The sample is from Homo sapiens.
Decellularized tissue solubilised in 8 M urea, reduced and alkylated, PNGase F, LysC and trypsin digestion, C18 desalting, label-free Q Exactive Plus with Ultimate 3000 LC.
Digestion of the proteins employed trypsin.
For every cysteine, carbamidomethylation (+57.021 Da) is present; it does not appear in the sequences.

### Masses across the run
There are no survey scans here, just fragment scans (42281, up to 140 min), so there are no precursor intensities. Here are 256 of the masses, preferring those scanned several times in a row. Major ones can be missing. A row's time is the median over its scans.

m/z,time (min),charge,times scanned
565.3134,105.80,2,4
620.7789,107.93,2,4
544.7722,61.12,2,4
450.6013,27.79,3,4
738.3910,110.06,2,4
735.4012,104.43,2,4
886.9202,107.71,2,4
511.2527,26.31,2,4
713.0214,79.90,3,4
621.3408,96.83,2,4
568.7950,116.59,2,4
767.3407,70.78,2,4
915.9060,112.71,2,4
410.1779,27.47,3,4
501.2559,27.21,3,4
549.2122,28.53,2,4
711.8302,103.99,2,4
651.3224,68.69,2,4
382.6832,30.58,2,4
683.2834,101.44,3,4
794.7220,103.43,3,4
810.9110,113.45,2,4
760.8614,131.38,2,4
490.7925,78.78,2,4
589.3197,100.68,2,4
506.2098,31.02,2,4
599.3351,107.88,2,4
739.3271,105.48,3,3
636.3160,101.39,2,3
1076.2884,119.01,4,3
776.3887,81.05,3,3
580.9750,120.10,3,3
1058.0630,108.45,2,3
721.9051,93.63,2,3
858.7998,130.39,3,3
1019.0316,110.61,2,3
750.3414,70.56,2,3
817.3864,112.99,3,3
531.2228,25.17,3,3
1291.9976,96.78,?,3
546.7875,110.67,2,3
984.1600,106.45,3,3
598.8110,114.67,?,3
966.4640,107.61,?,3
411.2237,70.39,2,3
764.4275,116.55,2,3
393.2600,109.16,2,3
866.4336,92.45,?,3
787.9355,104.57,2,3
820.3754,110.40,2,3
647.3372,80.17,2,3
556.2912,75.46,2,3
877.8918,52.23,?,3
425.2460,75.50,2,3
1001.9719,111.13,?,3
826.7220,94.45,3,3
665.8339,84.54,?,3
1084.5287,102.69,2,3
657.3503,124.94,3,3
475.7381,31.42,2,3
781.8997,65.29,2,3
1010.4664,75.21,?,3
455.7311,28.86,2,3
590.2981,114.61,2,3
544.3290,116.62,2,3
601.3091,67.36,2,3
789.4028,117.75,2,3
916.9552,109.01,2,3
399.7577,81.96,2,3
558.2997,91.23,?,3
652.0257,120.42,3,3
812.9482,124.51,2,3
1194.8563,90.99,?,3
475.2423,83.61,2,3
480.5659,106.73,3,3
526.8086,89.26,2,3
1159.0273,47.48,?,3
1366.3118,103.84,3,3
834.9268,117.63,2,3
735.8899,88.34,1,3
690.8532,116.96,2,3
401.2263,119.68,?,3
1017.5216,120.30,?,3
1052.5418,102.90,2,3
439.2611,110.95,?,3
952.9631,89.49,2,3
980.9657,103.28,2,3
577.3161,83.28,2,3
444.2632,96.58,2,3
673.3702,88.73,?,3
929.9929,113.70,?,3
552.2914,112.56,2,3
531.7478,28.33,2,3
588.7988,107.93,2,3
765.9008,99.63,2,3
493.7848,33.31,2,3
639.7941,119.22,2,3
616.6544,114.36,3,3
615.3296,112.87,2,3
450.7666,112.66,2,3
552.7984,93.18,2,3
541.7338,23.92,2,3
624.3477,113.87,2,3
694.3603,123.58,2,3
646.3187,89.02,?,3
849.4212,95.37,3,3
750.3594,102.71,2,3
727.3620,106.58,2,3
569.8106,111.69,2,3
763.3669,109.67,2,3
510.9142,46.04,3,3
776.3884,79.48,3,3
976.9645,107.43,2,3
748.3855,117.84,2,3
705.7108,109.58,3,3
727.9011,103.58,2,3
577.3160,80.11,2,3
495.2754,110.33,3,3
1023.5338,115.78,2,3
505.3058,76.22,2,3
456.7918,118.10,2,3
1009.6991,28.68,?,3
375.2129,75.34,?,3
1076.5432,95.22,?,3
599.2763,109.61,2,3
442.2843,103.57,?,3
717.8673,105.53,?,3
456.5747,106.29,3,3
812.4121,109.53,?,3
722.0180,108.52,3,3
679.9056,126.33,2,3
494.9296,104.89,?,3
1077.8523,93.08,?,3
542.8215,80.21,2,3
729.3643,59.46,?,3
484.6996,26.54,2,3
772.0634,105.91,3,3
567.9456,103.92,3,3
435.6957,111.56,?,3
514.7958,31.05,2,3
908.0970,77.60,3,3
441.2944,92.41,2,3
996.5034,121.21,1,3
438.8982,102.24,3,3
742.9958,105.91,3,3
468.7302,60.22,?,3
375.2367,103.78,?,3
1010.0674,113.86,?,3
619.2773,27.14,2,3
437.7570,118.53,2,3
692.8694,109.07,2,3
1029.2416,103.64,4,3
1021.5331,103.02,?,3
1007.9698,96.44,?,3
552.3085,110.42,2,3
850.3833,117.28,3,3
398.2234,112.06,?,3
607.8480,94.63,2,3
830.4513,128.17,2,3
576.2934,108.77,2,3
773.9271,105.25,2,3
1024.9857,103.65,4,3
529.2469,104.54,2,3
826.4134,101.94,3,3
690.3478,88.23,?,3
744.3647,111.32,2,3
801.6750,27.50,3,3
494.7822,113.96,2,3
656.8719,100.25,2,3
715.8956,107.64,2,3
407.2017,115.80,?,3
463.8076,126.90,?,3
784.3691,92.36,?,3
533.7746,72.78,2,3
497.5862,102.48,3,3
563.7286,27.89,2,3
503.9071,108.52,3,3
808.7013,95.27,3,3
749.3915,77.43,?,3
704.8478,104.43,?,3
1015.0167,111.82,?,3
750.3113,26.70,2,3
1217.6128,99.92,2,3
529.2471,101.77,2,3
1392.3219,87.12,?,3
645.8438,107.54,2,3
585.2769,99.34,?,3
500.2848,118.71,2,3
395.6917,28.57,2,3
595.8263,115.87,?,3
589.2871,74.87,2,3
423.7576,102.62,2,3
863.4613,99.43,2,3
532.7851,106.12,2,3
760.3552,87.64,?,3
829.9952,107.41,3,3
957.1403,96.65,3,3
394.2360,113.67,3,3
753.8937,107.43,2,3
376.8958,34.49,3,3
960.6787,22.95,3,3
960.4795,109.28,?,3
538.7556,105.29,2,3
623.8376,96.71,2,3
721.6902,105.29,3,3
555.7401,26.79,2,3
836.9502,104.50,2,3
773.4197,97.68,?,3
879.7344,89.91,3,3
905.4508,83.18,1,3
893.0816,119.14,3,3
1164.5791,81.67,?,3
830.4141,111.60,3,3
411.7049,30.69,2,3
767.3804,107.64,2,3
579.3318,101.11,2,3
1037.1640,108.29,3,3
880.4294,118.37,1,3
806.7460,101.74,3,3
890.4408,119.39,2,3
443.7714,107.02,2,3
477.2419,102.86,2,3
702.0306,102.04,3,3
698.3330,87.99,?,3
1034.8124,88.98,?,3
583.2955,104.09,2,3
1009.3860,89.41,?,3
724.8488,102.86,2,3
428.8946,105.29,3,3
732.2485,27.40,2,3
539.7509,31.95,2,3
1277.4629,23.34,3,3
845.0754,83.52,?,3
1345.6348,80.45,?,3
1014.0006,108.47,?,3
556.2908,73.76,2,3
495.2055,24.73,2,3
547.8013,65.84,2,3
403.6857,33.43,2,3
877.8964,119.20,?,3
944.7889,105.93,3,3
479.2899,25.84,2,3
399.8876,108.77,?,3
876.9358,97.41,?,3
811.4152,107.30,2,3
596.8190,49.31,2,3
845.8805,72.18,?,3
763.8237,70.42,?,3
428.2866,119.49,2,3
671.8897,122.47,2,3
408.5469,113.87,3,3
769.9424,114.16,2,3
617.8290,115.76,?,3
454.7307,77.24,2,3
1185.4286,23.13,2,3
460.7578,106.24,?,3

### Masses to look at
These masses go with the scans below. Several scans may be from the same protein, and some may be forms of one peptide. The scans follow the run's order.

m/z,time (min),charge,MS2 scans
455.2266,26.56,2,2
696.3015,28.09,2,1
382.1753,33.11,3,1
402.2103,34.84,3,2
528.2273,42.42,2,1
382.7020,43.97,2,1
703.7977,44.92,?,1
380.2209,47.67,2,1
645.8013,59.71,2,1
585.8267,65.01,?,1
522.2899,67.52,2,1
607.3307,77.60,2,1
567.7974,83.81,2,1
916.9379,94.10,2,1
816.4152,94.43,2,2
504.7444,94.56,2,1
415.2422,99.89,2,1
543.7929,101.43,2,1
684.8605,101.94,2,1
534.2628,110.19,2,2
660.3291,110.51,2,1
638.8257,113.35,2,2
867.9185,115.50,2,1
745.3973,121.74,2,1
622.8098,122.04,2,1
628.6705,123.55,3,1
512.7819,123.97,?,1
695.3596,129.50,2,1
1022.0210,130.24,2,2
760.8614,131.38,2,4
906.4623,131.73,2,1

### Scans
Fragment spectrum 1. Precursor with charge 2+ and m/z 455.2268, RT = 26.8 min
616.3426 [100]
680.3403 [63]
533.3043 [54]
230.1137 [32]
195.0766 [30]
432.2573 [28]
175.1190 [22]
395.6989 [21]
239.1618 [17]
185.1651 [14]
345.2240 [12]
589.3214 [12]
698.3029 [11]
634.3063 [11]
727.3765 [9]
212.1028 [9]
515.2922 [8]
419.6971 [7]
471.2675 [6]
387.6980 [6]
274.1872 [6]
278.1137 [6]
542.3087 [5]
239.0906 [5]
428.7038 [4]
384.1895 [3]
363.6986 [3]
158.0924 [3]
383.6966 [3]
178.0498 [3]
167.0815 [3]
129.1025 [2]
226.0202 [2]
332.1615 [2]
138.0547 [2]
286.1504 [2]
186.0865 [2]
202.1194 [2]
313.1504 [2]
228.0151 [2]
What each peak is: 175.1190 = y1 +R | 274.1872 = y2 +V | 345.2240 = y3 +A | 432.2573 = y4 +S | 533.3043 = y5 +T | 680.3403 = y6 +M[Oxidation] | 230.1137 = b2 +TQ | 158.0924 = y1-NH3 | 515.2922 = y5-H2O | 616.3426 = y6-CH4SO | 332.1615 = y6-NH3(2+) | 395.6989 = y7-H2O(2+) | 212.1028 = b2-H2O | 313.1504 = b3-CH4SO | 202.1194 = a2
Call: TQM[Oxidation]TSAVR
Probability: 0.99
From: DNA-dependent protein kinase catalytic subunit (PRKDC, P78527)

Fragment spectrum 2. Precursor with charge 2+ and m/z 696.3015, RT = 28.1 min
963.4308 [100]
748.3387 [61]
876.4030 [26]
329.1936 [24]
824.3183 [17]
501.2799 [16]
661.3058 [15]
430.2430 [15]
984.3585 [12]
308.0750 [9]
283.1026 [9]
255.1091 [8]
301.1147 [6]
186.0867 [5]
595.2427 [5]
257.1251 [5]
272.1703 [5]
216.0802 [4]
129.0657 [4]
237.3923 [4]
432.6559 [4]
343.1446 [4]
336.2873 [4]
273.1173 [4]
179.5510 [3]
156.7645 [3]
What each peak is: 272.1703 = y2 +PR | 329.1936 = y3 +G | 430.2430 = y4 +T | 501.2799 = y5 +A | 661.3058 = y6 +C | 748.3387 = y7 +S | 876.4030 = y8 +Q | 963.4308 = y9 +S | 301.1147 = b4 | 283.1026 = b4-H2O | 273.1173 = a4 | 129.0657 = int AG | 186.0867 = int GQ | 257.1251 = int AGQ
Call: GDAGQSQSCATGPR
Probability: 0.99
From: Ficolin-1 (FCN1, O00602)

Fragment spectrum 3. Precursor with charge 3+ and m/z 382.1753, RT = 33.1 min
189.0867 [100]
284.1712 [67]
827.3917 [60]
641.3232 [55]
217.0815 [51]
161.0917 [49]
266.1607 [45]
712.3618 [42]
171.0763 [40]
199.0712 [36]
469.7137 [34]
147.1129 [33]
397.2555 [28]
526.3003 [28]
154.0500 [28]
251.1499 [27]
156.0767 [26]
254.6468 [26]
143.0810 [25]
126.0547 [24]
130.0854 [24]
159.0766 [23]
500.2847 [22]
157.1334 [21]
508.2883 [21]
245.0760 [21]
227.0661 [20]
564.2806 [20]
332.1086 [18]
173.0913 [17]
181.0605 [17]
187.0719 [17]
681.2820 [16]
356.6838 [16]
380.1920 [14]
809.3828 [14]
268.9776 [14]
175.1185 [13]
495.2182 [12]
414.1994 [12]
What each peak is: 147.1129 = y1 +K | 284.1712 = y2 +H | 397.2555 = y3 +L | 526.3003 = y4 +E | 641.3232 = y5 +D | 712.3618 = y6 +A | 356.6838 = y6(2+) | 827.3917 = y7 +D | 414.1994 = y7(2+) | 189.0867 = b2 +TS | 130.0854 = y1-NH3 | 266.1607 = y2-H2O | 508.2883 = y4-H2O | 254.6468 = y4-H2O(2+) | 809.3828 = y7-H2O | 469.7137 = y8-H2O(2+) | 171.0763 = b2-H2O | 161.0917 = a2 | 159.0766 = int DA-CO | 187.0719 = int DA | 199.0712 = int SE-H2O | 217.0815 = int SE | 227.0661 = int ED-H2O | 245.0760 = int ED | 251.1499 = int LH | 332.1086 = int SED | 380.1920 = int ELH | 495.2182 = int DELH
Call: TSEDADELHK
Probability: 0.99
From: Nuclear pore complex protein Nup50 (NUP50, Q9UKX7)

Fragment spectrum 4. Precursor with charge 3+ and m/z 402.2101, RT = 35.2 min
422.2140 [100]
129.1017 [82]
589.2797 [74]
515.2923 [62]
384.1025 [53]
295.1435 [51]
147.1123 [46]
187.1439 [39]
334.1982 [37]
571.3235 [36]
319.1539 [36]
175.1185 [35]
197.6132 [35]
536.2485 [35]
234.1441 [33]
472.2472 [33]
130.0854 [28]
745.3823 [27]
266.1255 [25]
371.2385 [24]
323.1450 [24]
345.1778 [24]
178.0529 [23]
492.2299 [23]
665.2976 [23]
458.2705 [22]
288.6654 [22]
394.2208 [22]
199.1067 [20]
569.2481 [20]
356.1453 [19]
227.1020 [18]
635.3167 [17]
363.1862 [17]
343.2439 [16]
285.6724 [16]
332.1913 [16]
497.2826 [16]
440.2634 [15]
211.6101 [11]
What each peak is: 147.1123 = y1 +K | 234.1441 = y2 +S | 363.1862 = y3 +E | 492.2299 = y4 +E | 589.2797 = y5 +P | 295.1435 = y5(2+) | 371.2385 = b3 +RTL | 458.2705 = b4 +S | 515.2923 = b5 +G | 129.1017 = y1-H2O | 130.0854 = y1-NH3 | 345.1778 = y3-H2O | 440.2634 = b4-H2O | 497.2826 = b5-H2O | 343.2439 = a3 | 356.1453 = int PEE
Call: RTLSGTPEESK
Probability: 0.99
From: a variant or close relative of Collagen alpha-3(VI) chain (COL6A3, P12111)

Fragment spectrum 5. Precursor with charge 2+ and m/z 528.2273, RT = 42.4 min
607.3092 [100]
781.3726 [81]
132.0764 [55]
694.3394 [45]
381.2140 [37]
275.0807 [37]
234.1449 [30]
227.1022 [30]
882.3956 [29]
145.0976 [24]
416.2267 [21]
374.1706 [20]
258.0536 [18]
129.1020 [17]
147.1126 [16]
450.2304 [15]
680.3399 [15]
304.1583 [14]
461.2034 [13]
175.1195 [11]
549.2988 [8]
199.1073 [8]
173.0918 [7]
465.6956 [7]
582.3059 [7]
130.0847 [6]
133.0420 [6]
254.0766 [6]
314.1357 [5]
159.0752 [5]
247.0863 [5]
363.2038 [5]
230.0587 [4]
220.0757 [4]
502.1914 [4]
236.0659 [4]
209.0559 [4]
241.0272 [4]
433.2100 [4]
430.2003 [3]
What each peak is: 147.1126 = y1 +K | 234.1449 = y2 +S | 381.2140 = y3 +F | 607.3092 = y5 +PE | 304.1583 = y5(2+) | 694.3394 = y6 +S | 781.3726 = y7 +S | 275.0807 = b2 +NC | 129.1020 = y1-H2O | 130.0847 = y1-NH3 | 363.2038 = y3-H2O | 258.0536 = b2-NH3 | 247.0863 = a2 | 199.1073 = int PE-CO | 227.1022 = int PE | 314.1357 = int SPE | 374.1706 = int PEF | 461.2034 = int SPEF | 133.0420 = imm. C(cam)
Call: NCSSPEFSK
Probability: 0.99
From: Copine-1 (CPNE1, Q99829)

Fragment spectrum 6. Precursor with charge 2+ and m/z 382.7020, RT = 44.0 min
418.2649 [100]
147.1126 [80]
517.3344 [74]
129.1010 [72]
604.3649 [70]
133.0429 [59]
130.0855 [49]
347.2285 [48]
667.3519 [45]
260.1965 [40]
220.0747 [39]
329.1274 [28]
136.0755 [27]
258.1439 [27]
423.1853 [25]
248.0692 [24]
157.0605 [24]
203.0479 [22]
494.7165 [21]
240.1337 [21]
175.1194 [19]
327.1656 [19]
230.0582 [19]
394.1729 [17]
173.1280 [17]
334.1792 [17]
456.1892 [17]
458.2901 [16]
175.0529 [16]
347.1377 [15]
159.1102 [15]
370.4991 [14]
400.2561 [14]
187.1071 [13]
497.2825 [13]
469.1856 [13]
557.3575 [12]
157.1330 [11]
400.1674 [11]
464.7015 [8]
What each peak is: 147.1126 = y1 +K | 260.1965 = y2 +I | 347.2285 = y3 +S | 418.2649 = y4 +A | 517.3344 = y5 +V | 604.3649 = y6 +S | 248.0692 = b2 +CS | 347.1377 = b3 +V | 129.1010 = y1-H2O | 130.0855 = y1-NH3 | 400.2561 = y4-H2O | 230.0582 = b2-H2O | 329.1274 = b3-H2O | 400.1674 = b4-H2O | 133.0429 = a1 | 220.0747 = a2 | 187.1071 = int SV | 240.1337 = int SVA-H2O | 258.1439 = int SVA
Call: CSVASIK
Probability: 0.99
From: Eukaryotic translation initiation factor 2 subunit 2 (EIF2S2, P20042)

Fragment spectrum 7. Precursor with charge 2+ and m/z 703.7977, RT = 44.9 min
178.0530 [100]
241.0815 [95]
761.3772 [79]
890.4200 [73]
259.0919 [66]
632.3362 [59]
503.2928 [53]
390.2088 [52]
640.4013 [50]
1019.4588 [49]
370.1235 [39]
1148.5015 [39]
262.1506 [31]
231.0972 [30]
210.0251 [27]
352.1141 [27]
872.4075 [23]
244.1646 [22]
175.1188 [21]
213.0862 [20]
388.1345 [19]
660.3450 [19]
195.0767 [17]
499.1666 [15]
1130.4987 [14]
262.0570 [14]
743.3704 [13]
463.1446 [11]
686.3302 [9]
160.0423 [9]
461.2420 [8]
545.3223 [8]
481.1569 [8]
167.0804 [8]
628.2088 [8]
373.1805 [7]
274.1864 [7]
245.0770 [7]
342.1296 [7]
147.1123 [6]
What each peak is: 175.1188 = y1 +R | 262.1506 = y2 +S | 390.2088 = y3 +Q | 503.2928 = y4 +I | 632.3362 = y5 +E | 761.3772 = y6 +E | 890.4200 = y7 +E | 1019.4588 = y8 +E | 1148.5015 = y9 +E | 259.0919 = b2 +EE | 388.1345 = b3 +E | 373.1805 = y3-NH3 | 743.3704 = y6-H2O | 872.4075 = y7-H2O | 1130.4987 = y9-H2O | 241.0815 = b2-H2O | 370.1235 = b3-H2O | 499.1666 = b4-H2O | 628.2088 = b5-H2O | 231.0972 = a2
Call: EEEEEEEIQSR
Probability: 0.99
From: Pogo transposable element with KRAB domain (POGK, Q9P215)

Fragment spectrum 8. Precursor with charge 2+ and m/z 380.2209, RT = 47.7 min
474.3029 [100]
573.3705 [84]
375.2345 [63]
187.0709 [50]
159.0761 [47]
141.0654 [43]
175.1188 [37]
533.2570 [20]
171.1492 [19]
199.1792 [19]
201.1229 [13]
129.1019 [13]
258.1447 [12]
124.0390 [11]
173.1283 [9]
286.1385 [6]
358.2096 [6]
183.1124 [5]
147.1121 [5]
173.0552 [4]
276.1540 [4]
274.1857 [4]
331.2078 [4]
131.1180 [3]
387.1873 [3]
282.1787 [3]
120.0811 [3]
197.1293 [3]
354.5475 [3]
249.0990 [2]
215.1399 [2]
What each peak is: 175.1188 = y1 +R | 274.1857 = y2 +V | 375.2345 = y3 +T | 474.3029 = y4 +V | 573.3705 = y5 +V | 187.0709 = b2 +GE | 286.1385 = b3 +V | 358.2096 = y3-NH3 | 159.0761 = a2 | 258.1447 = a3 | 173.1283 = int VT-CO | 183.1124 = int VT-H2O | 201.1229 = int VT
Call: GEVVTVR
Probability: 0.99
From: Golgi resident protein GCP60 (ACBD3, Q9H3P7)

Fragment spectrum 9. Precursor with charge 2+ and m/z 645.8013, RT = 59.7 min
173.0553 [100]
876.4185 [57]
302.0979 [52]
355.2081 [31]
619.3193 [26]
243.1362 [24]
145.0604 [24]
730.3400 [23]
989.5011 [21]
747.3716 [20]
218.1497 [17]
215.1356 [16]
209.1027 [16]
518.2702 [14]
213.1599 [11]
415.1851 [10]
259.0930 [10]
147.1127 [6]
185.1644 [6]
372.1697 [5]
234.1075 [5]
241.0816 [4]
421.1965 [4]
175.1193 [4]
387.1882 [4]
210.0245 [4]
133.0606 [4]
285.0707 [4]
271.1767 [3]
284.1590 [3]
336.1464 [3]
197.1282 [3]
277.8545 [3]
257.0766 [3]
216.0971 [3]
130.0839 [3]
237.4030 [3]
What each peak is: 147.1127 = y1 +K | 218.1497 = y2 +A | 355.2081 = y3 +H | 518.2702 = y4 +Y | 619.3193 = y5 +T | 747.3716 = y6 +Q | 876.4185 = y7 +E | 989.5011 = y8 +L | 173.0553 = b1 +[Carbamyl]-E | 302.0979 = b2 +E | 415.1851 = b3 +L | 130.0839 = y1-NH3 | 145.0604 = a1 | 387.1882 = a3 | 209.1027 = int HA
Call: [Carbamyl]-EELEQTYHAK
Probability: 0.90
From: Lamin-B1 (LMNB1, P20700)

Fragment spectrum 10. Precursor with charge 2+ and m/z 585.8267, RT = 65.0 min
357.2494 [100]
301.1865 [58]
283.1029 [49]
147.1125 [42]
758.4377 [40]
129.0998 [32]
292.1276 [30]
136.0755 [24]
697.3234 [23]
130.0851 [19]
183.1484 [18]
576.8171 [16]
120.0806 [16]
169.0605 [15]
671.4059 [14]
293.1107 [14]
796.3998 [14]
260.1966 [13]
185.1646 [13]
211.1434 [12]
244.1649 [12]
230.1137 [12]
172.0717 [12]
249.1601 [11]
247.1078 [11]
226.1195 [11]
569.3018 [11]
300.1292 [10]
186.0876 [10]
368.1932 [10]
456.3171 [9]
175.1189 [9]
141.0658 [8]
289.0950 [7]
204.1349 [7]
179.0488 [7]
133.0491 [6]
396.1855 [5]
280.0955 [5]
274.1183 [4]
What each peak is: 147.1125 = y1 +K | 260.1966 = y2 +L | 357.2494 = y3 +P | 456.3171 = y4 +V | 671.4059 = y6 +SQ | 758.4377 = y7 +S | 186.0876 = b2 +QG | 300.1292 = b3 +N | 130.0851 = y1-NH3 | 169.0605 = b2-NH3 | 283.1029 = b3-NH3 | 396.1855 = b4-NH3 | 697.3234 = b7-H2O | 796.3998 = b8-H2O | 576.8171 = prec-H2O(2+) | 172.0717 = int GN | 183.1484 = int PL-CO | 211.1434 = int PL
Call: QGNLSSQVPLK
Probability: 0.99
From: DNA-dependent protein kinase catalytic subunit (PRKDC, P78527)

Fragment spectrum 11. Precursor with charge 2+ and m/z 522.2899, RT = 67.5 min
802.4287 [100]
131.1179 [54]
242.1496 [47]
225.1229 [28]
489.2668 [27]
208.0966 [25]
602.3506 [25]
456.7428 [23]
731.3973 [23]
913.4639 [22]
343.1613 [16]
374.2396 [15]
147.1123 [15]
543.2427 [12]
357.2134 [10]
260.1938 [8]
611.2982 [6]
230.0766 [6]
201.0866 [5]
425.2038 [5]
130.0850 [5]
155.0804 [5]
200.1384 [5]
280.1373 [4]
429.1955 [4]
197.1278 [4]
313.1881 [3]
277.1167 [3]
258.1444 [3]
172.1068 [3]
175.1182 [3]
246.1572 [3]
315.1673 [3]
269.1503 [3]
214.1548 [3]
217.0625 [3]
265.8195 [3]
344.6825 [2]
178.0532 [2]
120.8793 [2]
What each peak is: 147.1123 = y1 +K | 260.1938 = y2 +I | 374.2396 = y3 +N | 489.2668 = y4 +D | 602.3506 = y5 +I | 731.3973 = y6 +E | 802.4287 = y7 +A | 242.1496 = b2 +LQ | 313.1881 = b3 +A | 130.0850 = y1-NH3 | 357.2134 = y3-NH3 | 913.4639 = y8-NH3 | 456.7428 = y8-H2O(2+) | 225.1229 = b2-NH3 | 425.2038 = b4-NH3 | 214.1548 = a2 | 201.0866 = int AE | 230.0766 = int DN | 343.1613 = int IDN | 429.1955 = int AEID
Call: LQAEIDNIK
Probability: 0.99
From: Keratin, type II cytoskeletal 7 (KRT7, P08729) (or a close relative)

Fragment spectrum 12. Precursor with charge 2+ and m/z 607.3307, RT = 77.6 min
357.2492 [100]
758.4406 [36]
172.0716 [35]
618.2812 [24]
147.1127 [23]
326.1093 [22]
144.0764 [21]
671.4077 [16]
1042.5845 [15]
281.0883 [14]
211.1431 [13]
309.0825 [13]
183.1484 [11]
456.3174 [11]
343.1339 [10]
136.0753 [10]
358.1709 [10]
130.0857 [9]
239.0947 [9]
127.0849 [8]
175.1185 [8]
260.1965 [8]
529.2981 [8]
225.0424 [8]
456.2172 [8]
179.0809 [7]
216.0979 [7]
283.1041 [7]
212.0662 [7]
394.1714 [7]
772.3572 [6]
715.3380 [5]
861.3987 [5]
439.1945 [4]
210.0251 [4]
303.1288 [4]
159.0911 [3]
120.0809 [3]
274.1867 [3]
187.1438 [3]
Against scan 10, the neutral mass is about 43.01 Da heavier. The peaks in common include scan 10's y1, y2, y3, y4, y6 and y7. Moved by the same mass: scan 10's b3 to 343.1339.
What each peak is: 147.1127 = y1 +K | 260.1965 = y2 +L | 357.2492 = y3 +P | 456.3174 = y4 +V | 671.4077 = y6 +SQ | 758.4406 = y7 +S | 1042.5845 = y10 +GNL | 172.0716 = b1 +[Carbamyl]-Q | 343.1339 = b3 +GN | 456.2172 = b4 +L | 130.0857 = y1-NH3 | 212.0662 = b2-NH3 | 326.1093 = b3-NH3 | 439.1945 = b4-NH3 | 144.0764 = a1 | 183.1484 = int PL-CO | 211.1431 = int PL | 216.0979 = int SQ | 303.1288 = int SSQ
Call: [Carbamyl]-QGNLSSQVPLK
Probability: 0.80
From: DNA-dependent protein kinase catalytic subunit (PRKDC, P78527), if the peptide is right

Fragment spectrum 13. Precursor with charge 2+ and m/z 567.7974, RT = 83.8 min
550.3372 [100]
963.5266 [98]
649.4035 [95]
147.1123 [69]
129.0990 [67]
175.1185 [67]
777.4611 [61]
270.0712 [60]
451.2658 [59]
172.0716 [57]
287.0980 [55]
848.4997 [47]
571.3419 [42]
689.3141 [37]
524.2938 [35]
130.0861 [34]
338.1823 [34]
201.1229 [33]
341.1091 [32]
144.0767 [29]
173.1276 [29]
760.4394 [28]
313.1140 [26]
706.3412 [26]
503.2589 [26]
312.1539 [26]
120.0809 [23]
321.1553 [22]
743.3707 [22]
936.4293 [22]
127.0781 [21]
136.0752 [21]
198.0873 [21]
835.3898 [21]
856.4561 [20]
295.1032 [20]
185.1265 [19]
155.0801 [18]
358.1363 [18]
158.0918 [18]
What each peak is: 175.1185 = y1 +R | 338.1823 = y2 +Y | 451.2658 = y3 +L | 550.3372 = y4 +V | 649.4035 = y5 +V | 777.4611 = y6 +Q | 848.4997 = y7 +A | 963.5266 = y8 +D | 172.0716 = b1 +[Carbamyl]-Q | 287.0980 = b2 +D | 358.1363 = b3 +A | 158.0918 = y1-NH3 | 321.1553 = y2-NH3 | 760.4394 = y6-NH3 | 270.0712 = b2-NH3 | 341.1091 = b3-NH3 | 144.0767 = a1 | 136.0752 = imm. Y
Call: [Carbamyl]-QDAQVVLYR
Probability: 0.85
From: DNA-dependent protein kinase catalytic subunit (PRKDC, P78527)

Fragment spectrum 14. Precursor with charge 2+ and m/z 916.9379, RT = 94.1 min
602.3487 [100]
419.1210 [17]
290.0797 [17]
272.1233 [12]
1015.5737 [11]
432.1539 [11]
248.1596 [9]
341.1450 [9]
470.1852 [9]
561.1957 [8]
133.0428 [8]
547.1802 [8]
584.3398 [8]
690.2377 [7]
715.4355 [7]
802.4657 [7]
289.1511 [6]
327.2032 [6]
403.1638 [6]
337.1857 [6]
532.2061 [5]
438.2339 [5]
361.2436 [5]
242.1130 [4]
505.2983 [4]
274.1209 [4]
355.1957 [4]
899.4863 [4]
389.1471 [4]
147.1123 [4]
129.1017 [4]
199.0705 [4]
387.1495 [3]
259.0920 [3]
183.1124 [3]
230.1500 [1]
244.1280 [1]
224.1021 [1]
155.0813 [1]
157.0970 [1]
What each peak is: 147.1123 = y1 +K | 248.1596 = y2 +T | 361.2436 = y3 +I | 505.2983 = y5 +GS | 602.3487 = y6 +P | 715.4355 = y7 +L | 802.4657 = y8 +S | 1015.5737 = y10 +VN | 272.1233 = b2 +[Carbamyl]-DI | 432.1539 = b3 +C | 561.1957 = b4 +E | 690.2377 = b5 +E | 129.1017 = y1-H2O | 230.1500 = y2-H2O | 584.3398 = y6-H2O | 899.4863 = y9-NH3 | 244.1280 = a2 | 155.0813 = int PG | 224.1021 = int PGS-H2O | 242.1130 = int PGS | 259.0920 = int EE | 274.1209 = int IC | 290.0797 = int CE | 355.1957 = int SLPG | 387.1495 = int EEQ | 403.1638 = int ICE | 419.1210 = int CEE | 532.2061 = int ICEE | 547.1802 = int CEEQ | 133.0428 = imm. C(cam)
Call: [Carbamyl]-DICEEQVNSLPGSITK
Probability: 0.85
From: Complement C3 (C3, P01024)

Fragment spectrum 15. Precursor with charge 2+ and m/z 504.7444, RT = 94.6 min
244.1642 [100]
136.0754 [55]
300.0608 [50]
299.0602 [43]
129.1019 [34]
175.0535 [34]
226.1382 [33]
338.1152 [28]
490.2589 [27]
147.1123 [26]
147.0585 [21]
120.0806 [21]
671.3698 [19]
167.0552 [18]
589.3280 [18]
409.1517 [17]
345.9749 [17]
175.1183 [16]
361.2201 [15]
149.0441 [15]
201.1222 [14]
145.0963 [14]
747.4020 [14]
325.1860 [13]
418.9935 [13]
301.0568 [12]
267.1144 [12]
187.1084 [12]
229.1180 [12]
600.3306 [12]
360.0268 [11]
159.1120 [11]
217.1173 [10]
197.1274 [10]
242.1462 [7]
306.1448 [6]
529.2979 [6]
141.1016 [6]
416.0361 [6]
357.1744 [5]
What each peak is: 147.1123 = y1 +K | 244.1642 = y2 +P | 529.2979 = y5 +LGD | 600.3306 = y6 +A | 671.3698 = y7 +A | 175.0535 = b1 +[Carbamyl]-M | 338.1152 = b2 +Y | 409.1517 = b3 +A | 129.1019 = y1-H2O | 147.0585 = a1 | 306.1448 = int YAA | 357.1744 = int ALGD | 136.0754 = imm. Y
Call: [Carbamyl]-MYAALGDPK
Probability: 0.90
From: DNA-dependent protein kinase catalytic subunit (PRKDC, P78527)

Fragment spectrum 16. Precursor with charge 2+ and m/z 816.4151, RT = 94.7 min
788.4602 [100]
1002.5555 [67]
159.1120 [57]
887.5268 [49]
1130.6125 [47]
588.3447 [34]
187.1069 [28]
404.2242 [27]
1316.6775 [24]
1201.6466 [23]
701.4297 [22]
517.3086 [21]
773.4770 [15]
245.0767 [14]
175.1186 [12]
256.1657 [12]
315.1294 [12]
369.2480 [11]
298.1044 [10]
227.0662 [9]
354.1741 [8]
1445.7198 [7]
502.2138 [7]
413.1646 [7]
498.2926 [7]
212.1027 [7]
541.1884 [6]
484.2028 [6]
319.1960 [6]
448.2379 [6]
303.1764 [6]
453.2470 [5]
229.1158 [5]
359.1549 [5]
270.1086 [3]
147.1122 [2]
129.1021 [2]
What each peak is: 175.1186 = y1 +R | 303.1764 = y2 +Q | 404.2242 = y3 +T | 517.3086 = y4 +L | 588.3447 = y5 +A | 701.4297 = y6 +L | 788.4602 = y7 +S | 887.5268 = y8 +V | 1002.5555 = y9 +D | 1130.6125 = y10 +Q | 1201.6466 = y11 +A | 1316.6775 = y12 +D | 1445.7198 = y13 +E | 187.1069 = b2 +SV | 502.2138 = b5 +EDA | 413.1646 = b4-H2O | 484.2028 = b5-H2O | 159.1120 = a2 | 227.0662 = int ED-H2O | 229.1158 = int VE | 245.0767 = int ED | 315.1294 = int DAQ
Call: SVEDAQDVSLALTQR
Probability: 0.99
From: Collagen alpha-3(VI) chain (COL6A3, P12111)

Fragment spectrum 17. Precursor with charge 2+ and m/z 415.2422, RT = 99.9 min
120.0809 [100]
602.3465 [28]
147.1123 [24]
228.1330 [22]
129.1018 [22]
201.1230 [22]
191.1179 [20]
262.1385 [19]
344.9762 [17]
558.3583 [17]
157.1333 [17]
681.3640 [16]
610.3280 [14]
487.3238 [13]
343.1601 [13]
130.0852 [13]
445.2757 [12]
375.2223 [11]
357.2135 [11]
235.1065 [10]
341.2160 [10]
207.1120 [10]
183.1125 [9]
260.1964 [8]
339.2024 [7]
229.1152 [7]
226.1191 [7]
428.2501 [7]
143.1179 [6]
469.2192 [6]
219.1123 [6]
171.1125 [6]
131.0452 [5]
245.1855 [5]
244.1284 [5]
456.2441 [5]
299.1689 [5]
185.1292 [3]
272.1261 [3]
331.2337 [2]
What each peak is: 147.1123 = y1 +K | 260.1964 = y2 +L | 487.3238 = y4 +LN | 602.3465 = y5 +D | 228.1330 = b2 +[Carbamyl]-AL | 343.1601 = b3 +D | 456.2441 = b4 +L | 129.1018 = y1-H2O | 130.0852 = y1-NH3 | 357.2135 = y3-NH3 | 428.2501 = a4 | 341.2160 = int LNL
Call: [Carbamyl]-ALDLNLK
Probability: 0.40
Could also be: [Carbamyl]-ALDINIK, 0.40
These differ only by I and L, which have the same mass.
From: Cytochrome b-c1 complex subunit 7 (UQCRB, P14927) (or a close relative)

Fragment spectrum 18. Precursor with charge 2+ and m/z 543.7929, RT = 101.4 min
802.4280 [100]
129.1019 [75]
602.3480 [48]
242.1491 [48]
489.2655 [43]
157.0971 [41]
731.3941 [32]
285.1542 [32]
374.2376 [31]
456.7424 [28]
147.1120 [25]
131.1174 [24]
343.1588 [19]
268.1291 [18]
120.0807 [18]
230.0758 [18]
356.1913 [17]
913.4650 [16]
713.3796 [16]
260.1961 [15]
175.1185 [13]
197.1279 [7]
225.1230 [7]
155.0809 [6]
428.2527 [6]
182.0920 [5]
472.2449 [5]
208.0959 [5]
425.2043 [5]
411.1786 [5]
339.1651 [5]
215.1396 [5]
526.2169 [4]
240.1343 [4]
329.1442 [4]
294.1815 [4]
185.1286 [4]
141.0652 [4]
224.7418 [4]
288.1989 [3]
Compared with scan 11, this peptide measures about 43.01 Da heavier. Recurring here: that scan's y1, y2, y3, y4, y5, y6 and y7. Shifted by that mass: that scan's b2 to 285.1542, b3 to 356.1913.
What each peak is: 147.1120 = y1 +K | 260.1961 = y2 +I | 374.2376 = y3 +N | 489.2655 = y4 +D | 602.3480 = y5 +I | 731.3941 = y6 +E | 802.4280 = y7 +A | 157.0971 = b1 +[Carbamyl]-L | 285.1542 = b2 +Q | 356.1913 = b3 +A | 713.3796 = y6-H2O | 913.4650 = y8-NH3 | 456.7424 = y8-H2O(2+) | 268.1291 = b2-NH3 | 339.1651 = b3-NH3 | 129.1019 = a1 | 230.0758 = int DN | 329.1442 = int QAE | 343.1588 = int IDN
Call: [Carbamyl]-LQAEIDNIK
Probability: 0.90
From: Keratin, type II cytoskeletal 7 (KRT7, P08729) (or a close relative)

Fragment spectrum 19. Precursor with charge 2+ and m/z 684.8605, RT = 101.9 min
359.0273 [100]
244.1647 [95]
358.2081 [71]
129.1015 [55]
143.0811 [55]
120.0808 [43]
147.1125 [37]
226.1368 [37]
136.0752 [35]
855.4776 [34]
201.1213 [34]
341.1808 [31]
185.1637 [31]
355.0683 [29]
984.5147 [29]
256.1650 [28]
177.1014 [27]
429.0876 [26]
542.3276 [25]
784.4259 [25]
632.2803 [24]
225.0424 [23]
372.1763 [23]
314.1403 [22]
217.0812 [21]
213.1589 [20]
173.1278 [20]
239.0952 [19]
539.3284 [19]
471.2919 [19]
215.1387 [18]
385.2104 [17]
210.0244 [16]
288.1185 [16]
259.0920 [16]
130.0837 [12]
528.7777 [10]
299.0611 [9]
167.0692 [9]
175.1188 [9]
What each peak is: 147.1125 = y1 +K | 244.1647 = y2 +P | 358.2081 = y3 +N | 471.2919 = y4 +I | 542.3276 = y5 +A | 784.4259 = y7 +NQ | 984.5147 = y9 +EA | 143.0811 = b1 +[Carbamyl]-V | 256.1650 = b2 +L | 385.2104 = b3 +E | 129.1015 = y1-H2O | 130.0837 = y1-NH3 | 341.1808 = y3-NH3 | 259.0920 = int EE | 372.1763 = int LEE
Call: [Carbamyl]-VLEEANQAINPK
Probability: 0.90
From: Probable ATP-dependent RNA helicase DDX17 (DDX17, Q92841)

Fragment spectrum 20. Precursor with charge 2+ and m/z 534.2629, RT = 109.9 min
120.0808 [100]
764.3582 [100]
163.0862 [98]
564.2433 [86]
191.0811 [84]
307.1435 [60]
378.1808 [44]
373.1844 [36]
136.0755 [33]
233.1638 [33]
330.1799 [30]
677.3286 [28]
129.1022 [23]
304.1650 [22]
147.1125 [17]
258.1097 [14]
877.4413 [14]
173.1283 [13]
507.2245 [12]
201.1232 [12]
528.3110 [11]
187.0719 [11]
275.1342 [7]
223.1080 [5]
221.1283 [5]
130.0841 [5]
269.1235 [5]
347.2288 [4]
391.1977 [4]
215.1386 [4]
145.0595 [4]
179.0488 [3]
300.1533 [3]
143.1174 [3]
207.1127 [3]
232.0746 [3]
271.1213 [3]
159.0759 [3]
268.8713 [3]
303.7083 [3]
What each peak is: 147.1125 = y1 +K | 307.1435 = y2 +C | 378.1808 = y3 +A | 507.2245 = y4 +E | 564.2433 = y5 +G | 677.3286 = y6 +L | 764.3582 = y7 +S | 877.4413 = y8 +I | 191.0811 = b1 +[Carbamyl]-F | 304.1650 = b2 +I | 391.1977 = b3 +S | 129.1022 = y1-H2O | 130.0841 = y1-NH3 | 373.1844 = b3-H2O | 163.0862 = a1 | 159.0759 = int GE-CO | 173.1283 = int IS-CO | 187.0719 = int GE | 201.1232 = int IS | 232.0746 = int AC | 258.1097 = int GEA | 300.1533 = int LGE | 120.0808 = imm. F
Call: [Carbamyl]-FISLGEACK
Probability: 0.90
From: Complement C3 (C3, P01024)

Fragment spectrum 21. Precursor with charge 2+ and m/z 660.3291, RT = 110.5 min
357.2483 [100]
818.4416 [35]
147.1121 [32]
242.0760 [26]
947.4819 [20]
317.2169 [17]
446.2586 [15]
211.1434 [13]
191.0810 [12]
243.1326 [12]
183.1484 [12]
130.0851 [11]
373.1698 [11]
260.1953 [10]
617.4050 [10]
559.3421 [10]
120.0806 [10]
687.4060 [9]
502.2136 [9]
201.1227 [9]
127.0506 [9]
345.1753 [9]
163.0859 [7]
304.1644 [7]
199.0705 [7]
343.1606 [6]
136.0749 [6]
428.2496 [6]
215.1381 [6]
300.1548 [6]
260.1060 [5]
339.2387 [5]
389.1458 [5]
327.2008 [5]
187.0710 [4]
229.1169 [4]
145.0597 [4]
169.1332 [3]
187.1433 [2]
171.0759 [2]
What each peak is: 147.1121 = y1 +K | 260.1953 = y2 +L | 317.2169 = y3 +G | 446.2586 = y4 +E | 559.3421 = y5 +I | 687.4060 = y6 +Q | 818.4416 = y7 +M | 947.4819 = y8 +E | 145.0597 = b1 +[Carbamyl]-T | 373.1698 = b3 +DL | 502.2136 = b4 +E | 130.0851 = y1-NH3 | 428.2496 = y4-H2O | 242.0760 = b2-H2O | 345.1753 = a3 | 187.0710 = int EG | 201.1227 = int DL-CO | 215.1381 = int LE-CO | 229.1169 = int DL | 243.1326 = int LE | 260.1060 = int MQ | 300.1548 = int IEG | 389.1458 = int EMQ
Call: [Carbamyl]-TDLEMQIEGLK
Probability: 0.90
From: Keratin, type I cytoskeletal 19 (KRT19, P08727) (or a close relative)

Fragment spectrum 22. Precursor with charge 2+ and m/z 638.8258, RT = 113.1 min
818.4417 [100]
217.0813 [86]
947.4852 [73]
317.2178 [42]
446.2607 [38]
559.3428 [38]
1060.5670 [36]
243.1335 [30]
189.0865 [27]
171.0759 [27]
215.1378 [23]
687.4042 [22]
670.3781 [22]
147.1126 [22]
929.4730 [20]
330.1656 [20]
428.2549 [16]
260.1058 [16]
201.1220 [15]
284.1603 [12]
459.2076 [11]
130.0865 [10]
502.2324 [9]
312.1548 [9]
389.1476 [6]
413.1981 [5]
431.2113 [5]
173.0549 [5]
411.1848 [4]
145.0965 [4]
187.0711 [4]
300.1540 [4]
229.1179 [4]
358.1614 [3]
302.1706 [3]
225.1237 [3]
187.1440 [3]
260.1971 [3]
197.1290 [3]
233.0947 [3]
Relative to scan 21, the neutral mass is about 43.01 Da lighter. Recurring here: scan 21's y1, y2, y3, y4, y5, y6, y7 and y8. Moved by the same mass: that scan's b3 to 330.1656, b4 to 459.2076.
What each peak is: 147.1126 = y1 +K | 260.1971 = y2 +L | 317.2178 = y3 +G | 446.2607 = y4 +E | 559.3428 = y5 +I | 687.4042 = y6 +Q | 818.4417 = y7 +M | 947.4852 = y8 +E | 1060.5670 = y9 +L | 217.0813 = b2 +TD | 330.1656 = b3 +L | 459.2076 = b4 +E | 130.0865 = y1-NH3 | 670.3781 = y6-NH3 | 929.4730 = y8-H2O | 312.1548 = b3-H2O | 189.0865 = a2 | 302.1706 = a3 | 431.2113 = a4 | 187.0711 = int EG | 201.1220 = int DL-CO | 215.1378 = int LE-CO | 225.1237 = int LE-H2O | 229.1179 = int DL | 243.1335 = int LE | 260.1058 = int MQ | 300.1540 = int IEG | 358.1614 = int DLE | 389.1476 = int EMQ | 502.2324 = int LEMQ
Call: TDLEMQIEGLK
Probability: 0.99
From: Keratin, type I cytoskeletal 19 (KRT19, P08727) (or a close relative)

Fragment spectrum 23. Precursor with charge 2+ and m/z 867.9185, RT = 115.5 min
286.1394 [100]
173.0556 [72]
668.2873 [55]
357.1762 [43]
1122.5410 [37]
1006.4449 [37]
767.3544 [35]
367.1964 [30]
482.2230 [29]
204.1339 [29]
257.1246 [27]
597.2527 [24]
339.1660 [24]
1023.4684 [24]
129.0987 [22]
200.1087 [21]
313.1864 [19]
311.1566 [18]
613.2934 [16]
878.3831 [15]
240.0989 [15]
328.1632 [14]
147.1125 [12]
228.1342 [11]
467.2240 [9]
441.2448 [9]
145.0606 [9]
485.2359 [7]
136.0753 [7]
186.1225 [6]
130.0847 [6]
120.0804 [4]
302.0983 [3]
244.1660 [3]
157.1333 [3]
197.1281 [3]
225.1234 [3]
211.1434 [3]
What each peak is: 147.1125 = y1 +K | 204.1339 = y2 +G | 367.1964 = y3 +Y | 482.2230 = y4 +D | 597.2527 = y5 +D | 668.2873 = y6 +A | 767.3544 = y7 +V | 1023.4684 = y9 +QQ | 1122.5410 = y10 +V | 173.0556 = b1 +[Carbamyl]-E | 286.1394 = b2 +L | 357.1762 = b3 +A | 485.2359 = b4 +Q | 613.2934 = b5 +Q | 130.0847 = y1-NH3 | 186.1225 = y2-H2O | 878.3831 = y8-NH3 | 1006.4449 = y9-NH3 | 339.1660 = b3-H2O | 467.2240 = b4-H2O | 145.0606 = a1 | 228.1342 = int QV | 257.1246 = int QQ | 302.0983 = int ADD | 313.1864 = int LAQ | 328.1632 = int AQQ | 441.2448 = int LAQQ | 136.0753 = imm. Y
Call: [Carbamyl]-ELAQQVQQVADDYGK
Probability: 0.90
From: Probable ATP-dependent RNA helicase DDX17 (DDX17, Q92841)

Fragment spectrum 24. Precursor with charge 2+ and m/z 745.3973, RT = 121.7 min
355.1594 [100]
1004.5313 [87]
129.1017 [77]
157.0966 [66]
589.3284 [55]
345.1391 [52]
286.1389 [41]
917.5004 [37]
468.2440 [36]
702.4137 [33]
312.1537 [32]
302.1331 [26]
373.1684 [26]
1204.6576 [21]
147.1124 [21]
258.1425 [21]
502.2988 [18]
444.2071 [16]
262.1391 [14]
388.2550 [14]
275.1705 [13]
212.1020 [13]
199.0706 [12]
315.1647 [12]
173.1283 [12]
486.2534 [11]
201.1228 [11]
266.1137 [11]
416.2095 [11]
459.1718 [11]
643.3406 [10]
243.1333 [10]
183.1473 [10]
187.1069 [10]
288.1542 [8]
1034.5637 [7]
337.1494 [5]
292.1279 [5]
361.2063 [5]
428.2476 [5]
What each peak is: 147.1124 = y1 +K | 275.1705 = y2 +Q | 388.2550 = y3 +L | 502.2988 = y4 +N | 589.3284 = y5 +S | 702.4137 = y6 +L | 917.5004 = y8 +SQ | 1004.5313 = y9 +S | 1204.6576 = y11 +SL | 157.0966 = b1 +[Carbamyl]-I | 286.1389 = b2 +E | 373.1684 = b3 +S | 486.2534 = b4 +L | 355.1594 = b3-H2O | 468.2440 = b4-H2O | 129.1017 = a1 | 258.1425 = a2 | 173.1283 = int SL-CO | 201.1228 = int SL | 288.1542 = int SLS | 315.1647 = int LSN | 416.2095 = int LSSQ | 428.2476 = int LSNL
Call: [Carbamyl]-IESLSSQLSNLQK
Probability: 0.90
From: Lamin-B1 (LMNB1, P20700)

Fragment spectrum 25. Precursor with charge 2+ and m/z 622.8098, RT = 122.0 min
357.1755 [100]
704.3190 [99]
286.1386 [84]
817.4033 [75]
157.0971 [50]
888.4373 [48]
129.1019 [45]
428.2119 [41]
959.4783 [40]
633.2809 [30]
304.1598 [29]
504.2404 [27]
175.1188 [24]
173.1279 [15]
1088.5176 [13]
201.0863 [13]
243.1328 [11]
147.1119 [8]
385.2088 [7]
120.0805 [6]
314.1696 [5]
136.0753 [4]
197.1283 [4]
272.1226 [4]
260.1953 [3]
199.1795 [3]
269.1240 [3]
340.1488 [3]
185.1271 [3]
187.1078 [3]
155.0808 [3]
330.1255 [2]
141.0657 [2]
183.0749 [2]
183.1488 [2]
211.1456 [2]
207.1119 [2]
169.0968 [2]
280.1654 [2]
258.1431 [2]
What each peak is: 175.1188 = y1 +R | 304.1598 = y2 +E | 504.2404 = y4 +AE | 633.2809 = y5 +E | 704.3190 = y6 +A | 817.4033 = y7 +I | 888.4373 = y8 +A | 959.4783 = y9 +A | 1088.5176 = y10 +E | 157.0971 = b1 +[Carbamyl]-L | 286.1386 = b2 +E | 357.1755 = b3 +A | 428.2119 = b4 +A | 129.1019 = a1 | 258.1431 = a2 | 183.0749 = int EA-H2O | 185.1271 = int AI | 201.0863 = int EA | 272.1226 = int EAA | 314.1696 = int IAE | 330.1255 = int EAE | 385.2088 = int EAAI
Call: [Carbamyl]-LEAAIAEAEER
Probability: 0.90
From: Keratin, type II cytoskeletal 7 (KRT7, P08729) (or a close relative)

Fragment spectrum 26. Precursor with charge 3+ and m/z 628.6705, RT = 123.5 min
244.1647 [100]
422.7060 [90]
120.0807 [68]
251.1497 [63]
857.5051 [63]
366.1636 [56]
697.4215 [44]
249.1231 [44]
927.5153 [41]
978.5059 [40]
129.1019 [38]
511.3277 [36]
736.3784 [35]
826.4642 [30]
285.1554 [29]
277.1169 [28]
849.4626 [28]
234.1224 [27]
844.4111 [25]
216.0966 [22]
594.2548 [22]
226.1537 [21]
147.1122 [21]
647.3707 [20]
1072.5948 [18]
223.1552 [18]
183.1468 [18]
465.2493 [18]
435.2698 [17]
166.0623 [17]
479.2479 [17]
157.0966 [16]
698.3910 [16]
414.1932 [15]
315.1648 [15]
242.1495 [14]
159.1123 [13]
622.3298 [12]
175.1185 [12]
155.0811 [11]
What each peak is: 147.1122 = y1 +K | 244.1647 = y2 +P | 511.3277 = y5 +GPL | 697.4215 = y7 +SV | 826.4642 = y8 +E | 927.5153 = y9 +T | 251.1497 = b2 +LH | 844.4111 = b7 | 422.7060 = b7(2+) | 479.2479 = b8(2+) +L | 129.1019 = y1-H2O | 226.1537 = y2-H2O | 414.1932 = b7-NH3(2+) | 223.1552 = a2 | 155.0811 = int GP | 157.0966 = int VG
Call: LHIN[Deamidated]HNNLTESVGPLPK
Probability: 0.40
Could also be: LHINHNN[Deamidated]LTESVGPLPK, 0.30; LHINHN[Deamidated]NLTESVGPLPK, 0.25
The doubt is over which residue is modified.
From: Lumican (LUM, P51884)

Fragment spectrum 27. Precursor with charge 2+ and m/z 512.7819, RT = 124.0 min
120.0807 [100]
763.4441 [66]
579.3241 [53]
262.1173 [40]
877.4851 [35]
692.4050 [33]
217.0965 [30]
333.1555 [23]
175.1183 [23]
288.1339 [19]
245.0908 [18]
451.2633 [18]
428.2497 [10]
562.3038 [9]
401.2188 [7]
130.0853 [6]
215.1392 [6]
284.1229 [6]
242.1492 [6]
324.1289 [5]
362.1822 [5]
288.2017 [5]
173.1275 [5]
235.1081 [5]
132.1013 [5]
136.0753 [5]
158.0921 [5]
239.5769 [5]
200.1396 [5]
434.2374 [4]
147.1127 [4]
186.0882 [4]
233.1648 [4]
What each peak is: 175.1183 = y1 +R | 288.2017 = y2 +L | 451.2633 = y3 +Y | 579.3241 = y4 +Q | 692.4050 = y5 +L | 763.4441 = y6 +A | 877.4851 = y7 +N | 262.1173 = b2 +FN | 333.1555 = b3 +A | 158.0921 = y1-NH3 | 434.2374 = y3-NH3 | 245.0908 = b2-NH3 | 186.0882 = int NA | 242.1492 = int LQ | 120.0807 = imm. F | 136.0753 = imm. Y
Call: FNALQYLR
Probability: 0.99
From: Lumican (LUM, P51884)

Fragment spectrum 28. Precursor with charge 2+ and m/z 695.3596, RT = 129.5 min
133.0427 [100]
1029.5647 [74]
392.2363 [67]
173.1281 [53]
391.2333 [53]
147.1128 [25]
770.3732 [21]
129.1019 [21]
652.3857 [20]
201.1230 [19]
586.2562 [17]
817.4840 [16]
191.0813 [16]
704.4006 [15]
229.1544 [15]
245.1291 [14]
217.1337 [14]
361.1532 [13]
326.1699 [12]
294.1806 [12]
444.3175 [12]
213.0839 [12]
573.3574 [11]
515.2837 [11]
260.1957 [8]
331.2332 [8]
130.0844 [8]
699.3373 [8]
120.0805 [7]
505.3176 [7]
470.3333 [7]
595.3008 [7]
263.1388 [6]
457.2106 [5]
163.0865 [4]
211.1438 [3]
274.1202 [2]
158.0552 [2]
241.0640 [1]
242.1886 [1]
What each peak is: 147.1128 = y1 +K | 260.1957 = y2 +L | 331.2332 = y3 +A | 444.3175 = y4 +I | 573.3574 = y5 +E | 704.4006 = y6 +M | 817.4840 = y7 +L | 1029.5647 = y9 +PD | 515.2837 = y9(2+) | 595.3008 = y10(2+) +C | 201.1230 = b2 +SL | 361.1532 = b3 +C | 129.1019 = y1-H2O | 130.0844 = y1-NH3 | 173.1281 = a2 | 326.1699 = int PDL | 457.2106 = int PDLM | 586.2562 = int PDLME | 699.3373 = int PDLMEI | 133.0427 = imm. C(cam)
Call: SLCPDLMEIALK
Probability: 0.99
From: Nucleolar protein 11 (NOL11, Q9H8H0)

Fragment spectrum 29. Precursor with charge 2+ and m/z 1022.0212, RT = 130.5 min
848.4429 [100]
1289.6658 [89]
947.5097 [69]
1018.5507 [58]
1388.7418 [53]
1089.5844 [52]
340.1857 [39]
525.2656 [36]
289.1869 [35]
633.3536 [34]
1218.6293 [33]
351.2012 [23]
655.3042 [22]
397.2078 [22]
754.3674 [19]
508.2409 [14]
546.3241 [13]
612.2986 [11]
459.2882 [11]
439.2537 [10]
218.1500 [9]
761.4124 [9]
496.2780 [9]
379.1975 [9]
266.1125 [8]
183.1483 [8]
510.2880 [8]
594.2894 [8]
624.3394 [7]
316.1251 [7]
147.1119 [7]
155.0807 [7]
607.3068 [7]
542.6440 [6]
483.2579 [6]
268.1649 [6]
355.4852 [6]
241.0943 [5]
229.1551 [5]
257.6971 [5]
What each peak is: 147.1119 = y1 +K | 218.1500 = y2 +A | 289.1869 = y3 +A | 459.2882 = y5 +GL | 546.3241 = y6 +S | 633.3536 = y7 +S | 761.4124 = y8 +Q | 848.4429 = y9 +S | 947.5097 = y10 +V | 1018.5507 = y11 +A | 1089.5844 = y12 +A | 1218.6293 = y13 +E | 1289.6658 = y14 +A | 1388.7418 = y15 +V | 316.1251 = b3 +[Carbamyl]-SQG | 655.3042 = b6 +PLE | 754.3674 = b7 +V | 241.0943 = b2-H2O | 155.0807 = int GP | 268.1649 = int GPL | 340.1857 = int PLE | 397.2078 = int GPLE | 439.2537 = int PLEV | 510.2880 = int PLEVA
Call: [Carbamyl]-SQGPLEVAEAAVSQSSGLAAK
Probability: 0.80
From: Core histone macro-H2A.2 (MACROH2A2, Q9P0M6), if the peptide is right

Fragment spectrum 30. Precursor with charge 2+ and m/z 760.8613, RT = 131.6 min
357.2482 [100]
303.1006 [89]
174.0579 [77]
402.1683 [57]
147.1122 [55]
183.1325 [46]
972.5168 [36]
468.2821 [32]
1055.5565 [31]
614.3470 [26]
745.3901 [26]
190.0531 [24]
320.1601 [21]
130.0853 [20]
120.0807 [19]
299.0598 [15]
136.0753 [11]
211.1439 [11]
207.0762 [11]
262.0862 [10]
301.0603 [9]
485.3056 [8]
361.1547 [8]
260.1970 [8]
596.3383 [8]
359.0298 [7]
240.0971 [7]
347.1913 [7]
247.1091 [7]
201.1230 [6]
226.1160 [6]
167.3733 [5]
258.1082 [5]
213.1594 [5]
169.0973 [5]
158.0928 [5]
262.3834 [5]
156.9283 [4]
What each peak is: 147.1122 = y1 +K | 260.1970 = y2 +I | 357.2482 = y3 +P | 485.3056 = y4 +Q | 614.3470 = y5 +E | 745.3901 = y6 +M | 972.5168 = y8 +NL | 174.0579 = b1 +[Acetyl]-M | 303.1006 = b2 +E | 402.1683 = b3 +V | 130.0853 = y1-NH3 | 468.2821 = y4-NH3 | 596.3383 = y5-H2O | 1055.5565 = y9-CH4SO | 211.1439 = int PI | 226.1160 = int QP | 240.0971 = int EQ-H2O | 247.1091 = int VM[Oxidation] | 258.1082 = int EQ | 262.0862 = int M[Oxidation]N | 361.1547 = int VM[Oxidation]N
Call: [Acetyl]-MEVM[Oxidation]NLMEQPIK
Probability: 0.99
From: Junction plakoglobin (JUP, P14923)

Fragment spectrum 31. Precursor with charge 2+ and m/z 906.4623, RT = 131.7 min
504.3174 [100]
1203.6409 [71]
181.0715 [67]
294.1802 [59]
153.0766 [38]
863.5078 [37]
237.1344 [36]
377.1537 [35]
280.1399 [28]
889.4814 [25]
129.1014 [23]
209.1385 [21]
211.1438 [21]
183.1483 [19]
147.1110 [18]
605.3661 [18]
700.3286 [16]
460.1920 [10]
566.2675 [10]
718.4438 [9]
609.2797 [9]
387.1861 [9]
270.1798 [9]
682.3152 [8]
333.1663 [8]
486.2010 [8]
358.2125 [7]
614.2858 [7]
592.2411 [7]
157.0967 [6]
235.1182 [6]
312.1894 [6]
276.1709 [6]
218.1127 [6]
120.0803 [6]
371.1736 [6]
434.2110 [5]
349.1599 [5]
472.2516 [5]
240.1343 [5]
What each peak is: 147.1110 = y1 +K | 294.1802 = y2 +F | 504.3174 = y4 +PI | 605.3661 = y5 +T | 718.4438 = y6 +L | 1203.6409 = y10 | 181.0715 = b1 +[Carbamyl]-H | 280.1399 = b2 +V | 129.1014 = y1-H2O | 276.1709 = y2-H2O | 377.1537 = b3-NH3 | 592.2411 = b5-NH3 | 153.0766 = a1 | 183.1483 = int PL-CO | 211.1438 = int PL | 312.1894 = int LTP | 358.2125 = int PIF | 371.1736 = int PLC | 486.2010 = int PLCD | 700.3286 = int PLCDLT | 120.0803 = imm. F
Call: [Carbamyl]-HVNTNPLCDLTPIFK
Probability: 0.80
From: Nuclear pore complex protein Nup50 (NUP50, Q9UKX7), if the peptide is right

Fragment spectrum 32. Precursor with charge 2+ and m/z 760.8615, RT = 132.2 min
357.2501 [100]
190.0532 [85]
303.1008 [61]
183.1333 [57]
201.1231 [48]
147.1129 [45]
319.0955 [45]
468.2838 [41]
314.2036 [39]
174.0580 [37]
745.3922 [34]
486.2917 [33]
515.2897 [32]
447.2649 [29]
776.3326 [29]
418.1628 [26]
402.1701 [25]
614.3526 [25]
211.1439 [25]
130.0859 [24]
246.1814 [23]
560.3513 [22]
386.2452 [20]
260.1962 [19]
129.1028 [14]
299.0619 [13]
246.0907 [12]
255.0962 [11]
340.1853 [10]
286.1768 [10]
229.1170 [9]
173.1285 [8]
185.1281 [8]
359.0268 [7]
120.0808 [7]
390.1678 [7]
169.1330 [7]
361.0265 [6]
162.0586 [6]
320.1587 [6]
Same precursor as scan 30. The peaks in common include that scan's b1, b2, b3, y1, y2, y3, y5 and y6.
What each peak is: 147.1129 = y1 +K | 260.1962 = y2 +I | 357.2501 = y3 +P | 614.3526 = y5 +EQ | 745.3922 = y6 +M | 174.0580 = b1 +[Acetyl]-M | 303.1008 = b2 +E | 402.1701 = b3 +V | 776.3326 = b6 +M[Oxidation]NL | 129.1028 = y1-H2O | 130.0859 = y1-NH3 | 468.2838 = y4-NH3 | 201.1231 = int EV-CO | 211.1439 = int PI | 229.1170 = int EV
Call: [Acetyl]-MEVM[Oxidation]NLMEQPIK
Probability: 0.90
Could also be: [Acetyl]-M[Oxidation]EVMNLMEQPIK, 0.05
The doubt is over which residue is modified.
From: Junction plakoglobin (JUP, P14923)

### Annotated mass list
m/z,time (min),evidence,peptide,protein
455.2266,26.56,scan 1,TQM[Oxidation]TSAVR,PRKDC
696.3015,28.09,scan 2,GDAGQSQSCATGPR,FCN1
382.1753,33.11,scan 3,TSEDADELHK,NUP50
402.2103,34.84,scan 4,RTLSGTPEESK,a variant or close relative of COL6A3
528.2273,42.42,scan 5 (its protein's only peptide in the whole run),NCSSPEFSK,CPNE1 (rests on one peptide)
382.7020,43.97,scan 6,CSVASIK,EIF2S2
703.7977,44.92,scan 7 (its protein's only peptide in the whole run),EEEEEEEIQSR,POGK (rests on one peptide)
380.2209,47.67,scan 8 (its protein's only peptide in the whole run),GEVVTVR,ACBD3 (rests on one peptide)
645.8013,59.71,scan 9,[Carbamyl]-EELEQTYHAK,LMNB1
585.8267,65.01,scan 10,QGNLSSQVPLK,PRKDC
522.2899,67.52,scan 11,LQAEIDNIK,KRT7 (or a close relative)
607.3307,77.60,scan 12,[Carbamyl]-QGNLSSQVPLK (uncertain),"PRKDC, if the peptide is right"
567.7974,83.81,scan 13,[Carbamyl]-QDAQVVLYR,PRKDC
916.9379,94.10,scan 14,[Carbamyl]-DICEEQVNSLPGSITK,C3
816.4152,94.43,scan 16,SVEDAQDVSLALTQR,COL6A3
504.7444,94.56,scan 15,[Carbamyl]-MYAALGDPK,PRKDC
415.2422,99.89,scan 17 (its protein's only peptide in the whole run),[Carbamyl]-ALDLNLK (I or L uncertain),UQCRB (or a close relative) (rests on one peptide)
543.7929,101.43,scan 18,[Carbamyl]-LQAEIDNIK,KRT7 (or a close relative)
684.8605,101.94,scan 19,[Carbamyl]-VLEEANQAINPK,DDX17
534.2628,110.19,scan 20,[Carbamyl]-FISLGEACK,C3
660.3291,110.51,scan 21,[Carbamyl]-TDLEMQIEGLK,KRT19 (or a close relative)
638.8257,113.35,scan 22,TDLEMQIEGLK,KRT19 (or a close relative)
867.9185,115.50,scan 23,[Carbamyl]-ELAQQVQQVADDYGK,DDX17
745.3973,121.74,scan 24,[Carbamyl]-IESLSSQLSNLQK,LMNB1
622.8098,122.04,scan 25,[Carbamyl]-LEAAIAEAEER,KRT7 (or a close relative)
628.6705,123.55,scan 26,LHIN[Deamidated]HNNLTESVGPLPK (site uncertain),LUM
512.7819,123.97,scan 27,FNALQYLR,LUM
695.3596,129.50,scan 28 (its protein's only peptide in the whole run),SLCPDLMEIALK,NOL11 (rests on one peptide)
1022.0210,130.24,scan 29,[Carbamyl]-SQGPLEVAEAAVSQSSGLAAK (uncertain),"MACROH2A2, if the peptide is right"
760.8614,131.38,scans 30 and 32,[Acetyl]-MEVM[Oxidation]NLMEQPIK,JUP
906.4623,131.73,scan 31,[Carbamyl]-HVNTNPLCDLTPIFK (uncertain),"NUP50, if the peptide is right"

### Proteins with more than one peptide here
- Scans 1, 10, 13 and 15: 4 peptides of DNA-dependent protein kinase catalytic subunit (PRKDC, P78527). These scans cover residues 206-213, 2765-2773, 3148-3158 and 3613-3621 of its 4128 residues. Scan 12 may belong here too.
- Scans 4 and 16: 2 peptides of Collagen alpha-3(VI) chain (COL6A3, P12111) or of its close relatives.
- Scans 9 and 24: 2 peptides of Lamin-B1 (LMNB1, P20700). These scans cover residues 262-271 and 300-312 of its 586 residues.
- Scans 11, 18 and 25: 2 peptides of Keratin, type II cytoskeletal 7 (KRT7, P08729). These scans cover residues 318-326 and 332-342 of its 469 residues.
- Scans 14 and 20: 2 peptides of Complement C3 (C3, P01024). These scans cover residues 713-721 and 1156-1171 of its 1663 residues.
- Scans 19 and 23: 2 peptides of Probable ATP-dependent RNA helicase DDX17 (DDX17, Q92841). These scans cover residues 255-269 and 536-547 of its 729 residues.
- Scans 26 and 27: 2 peptides of Lumican (LUM, P51884). These scans cover residues 121-137 and 228-235 of its 338 residues.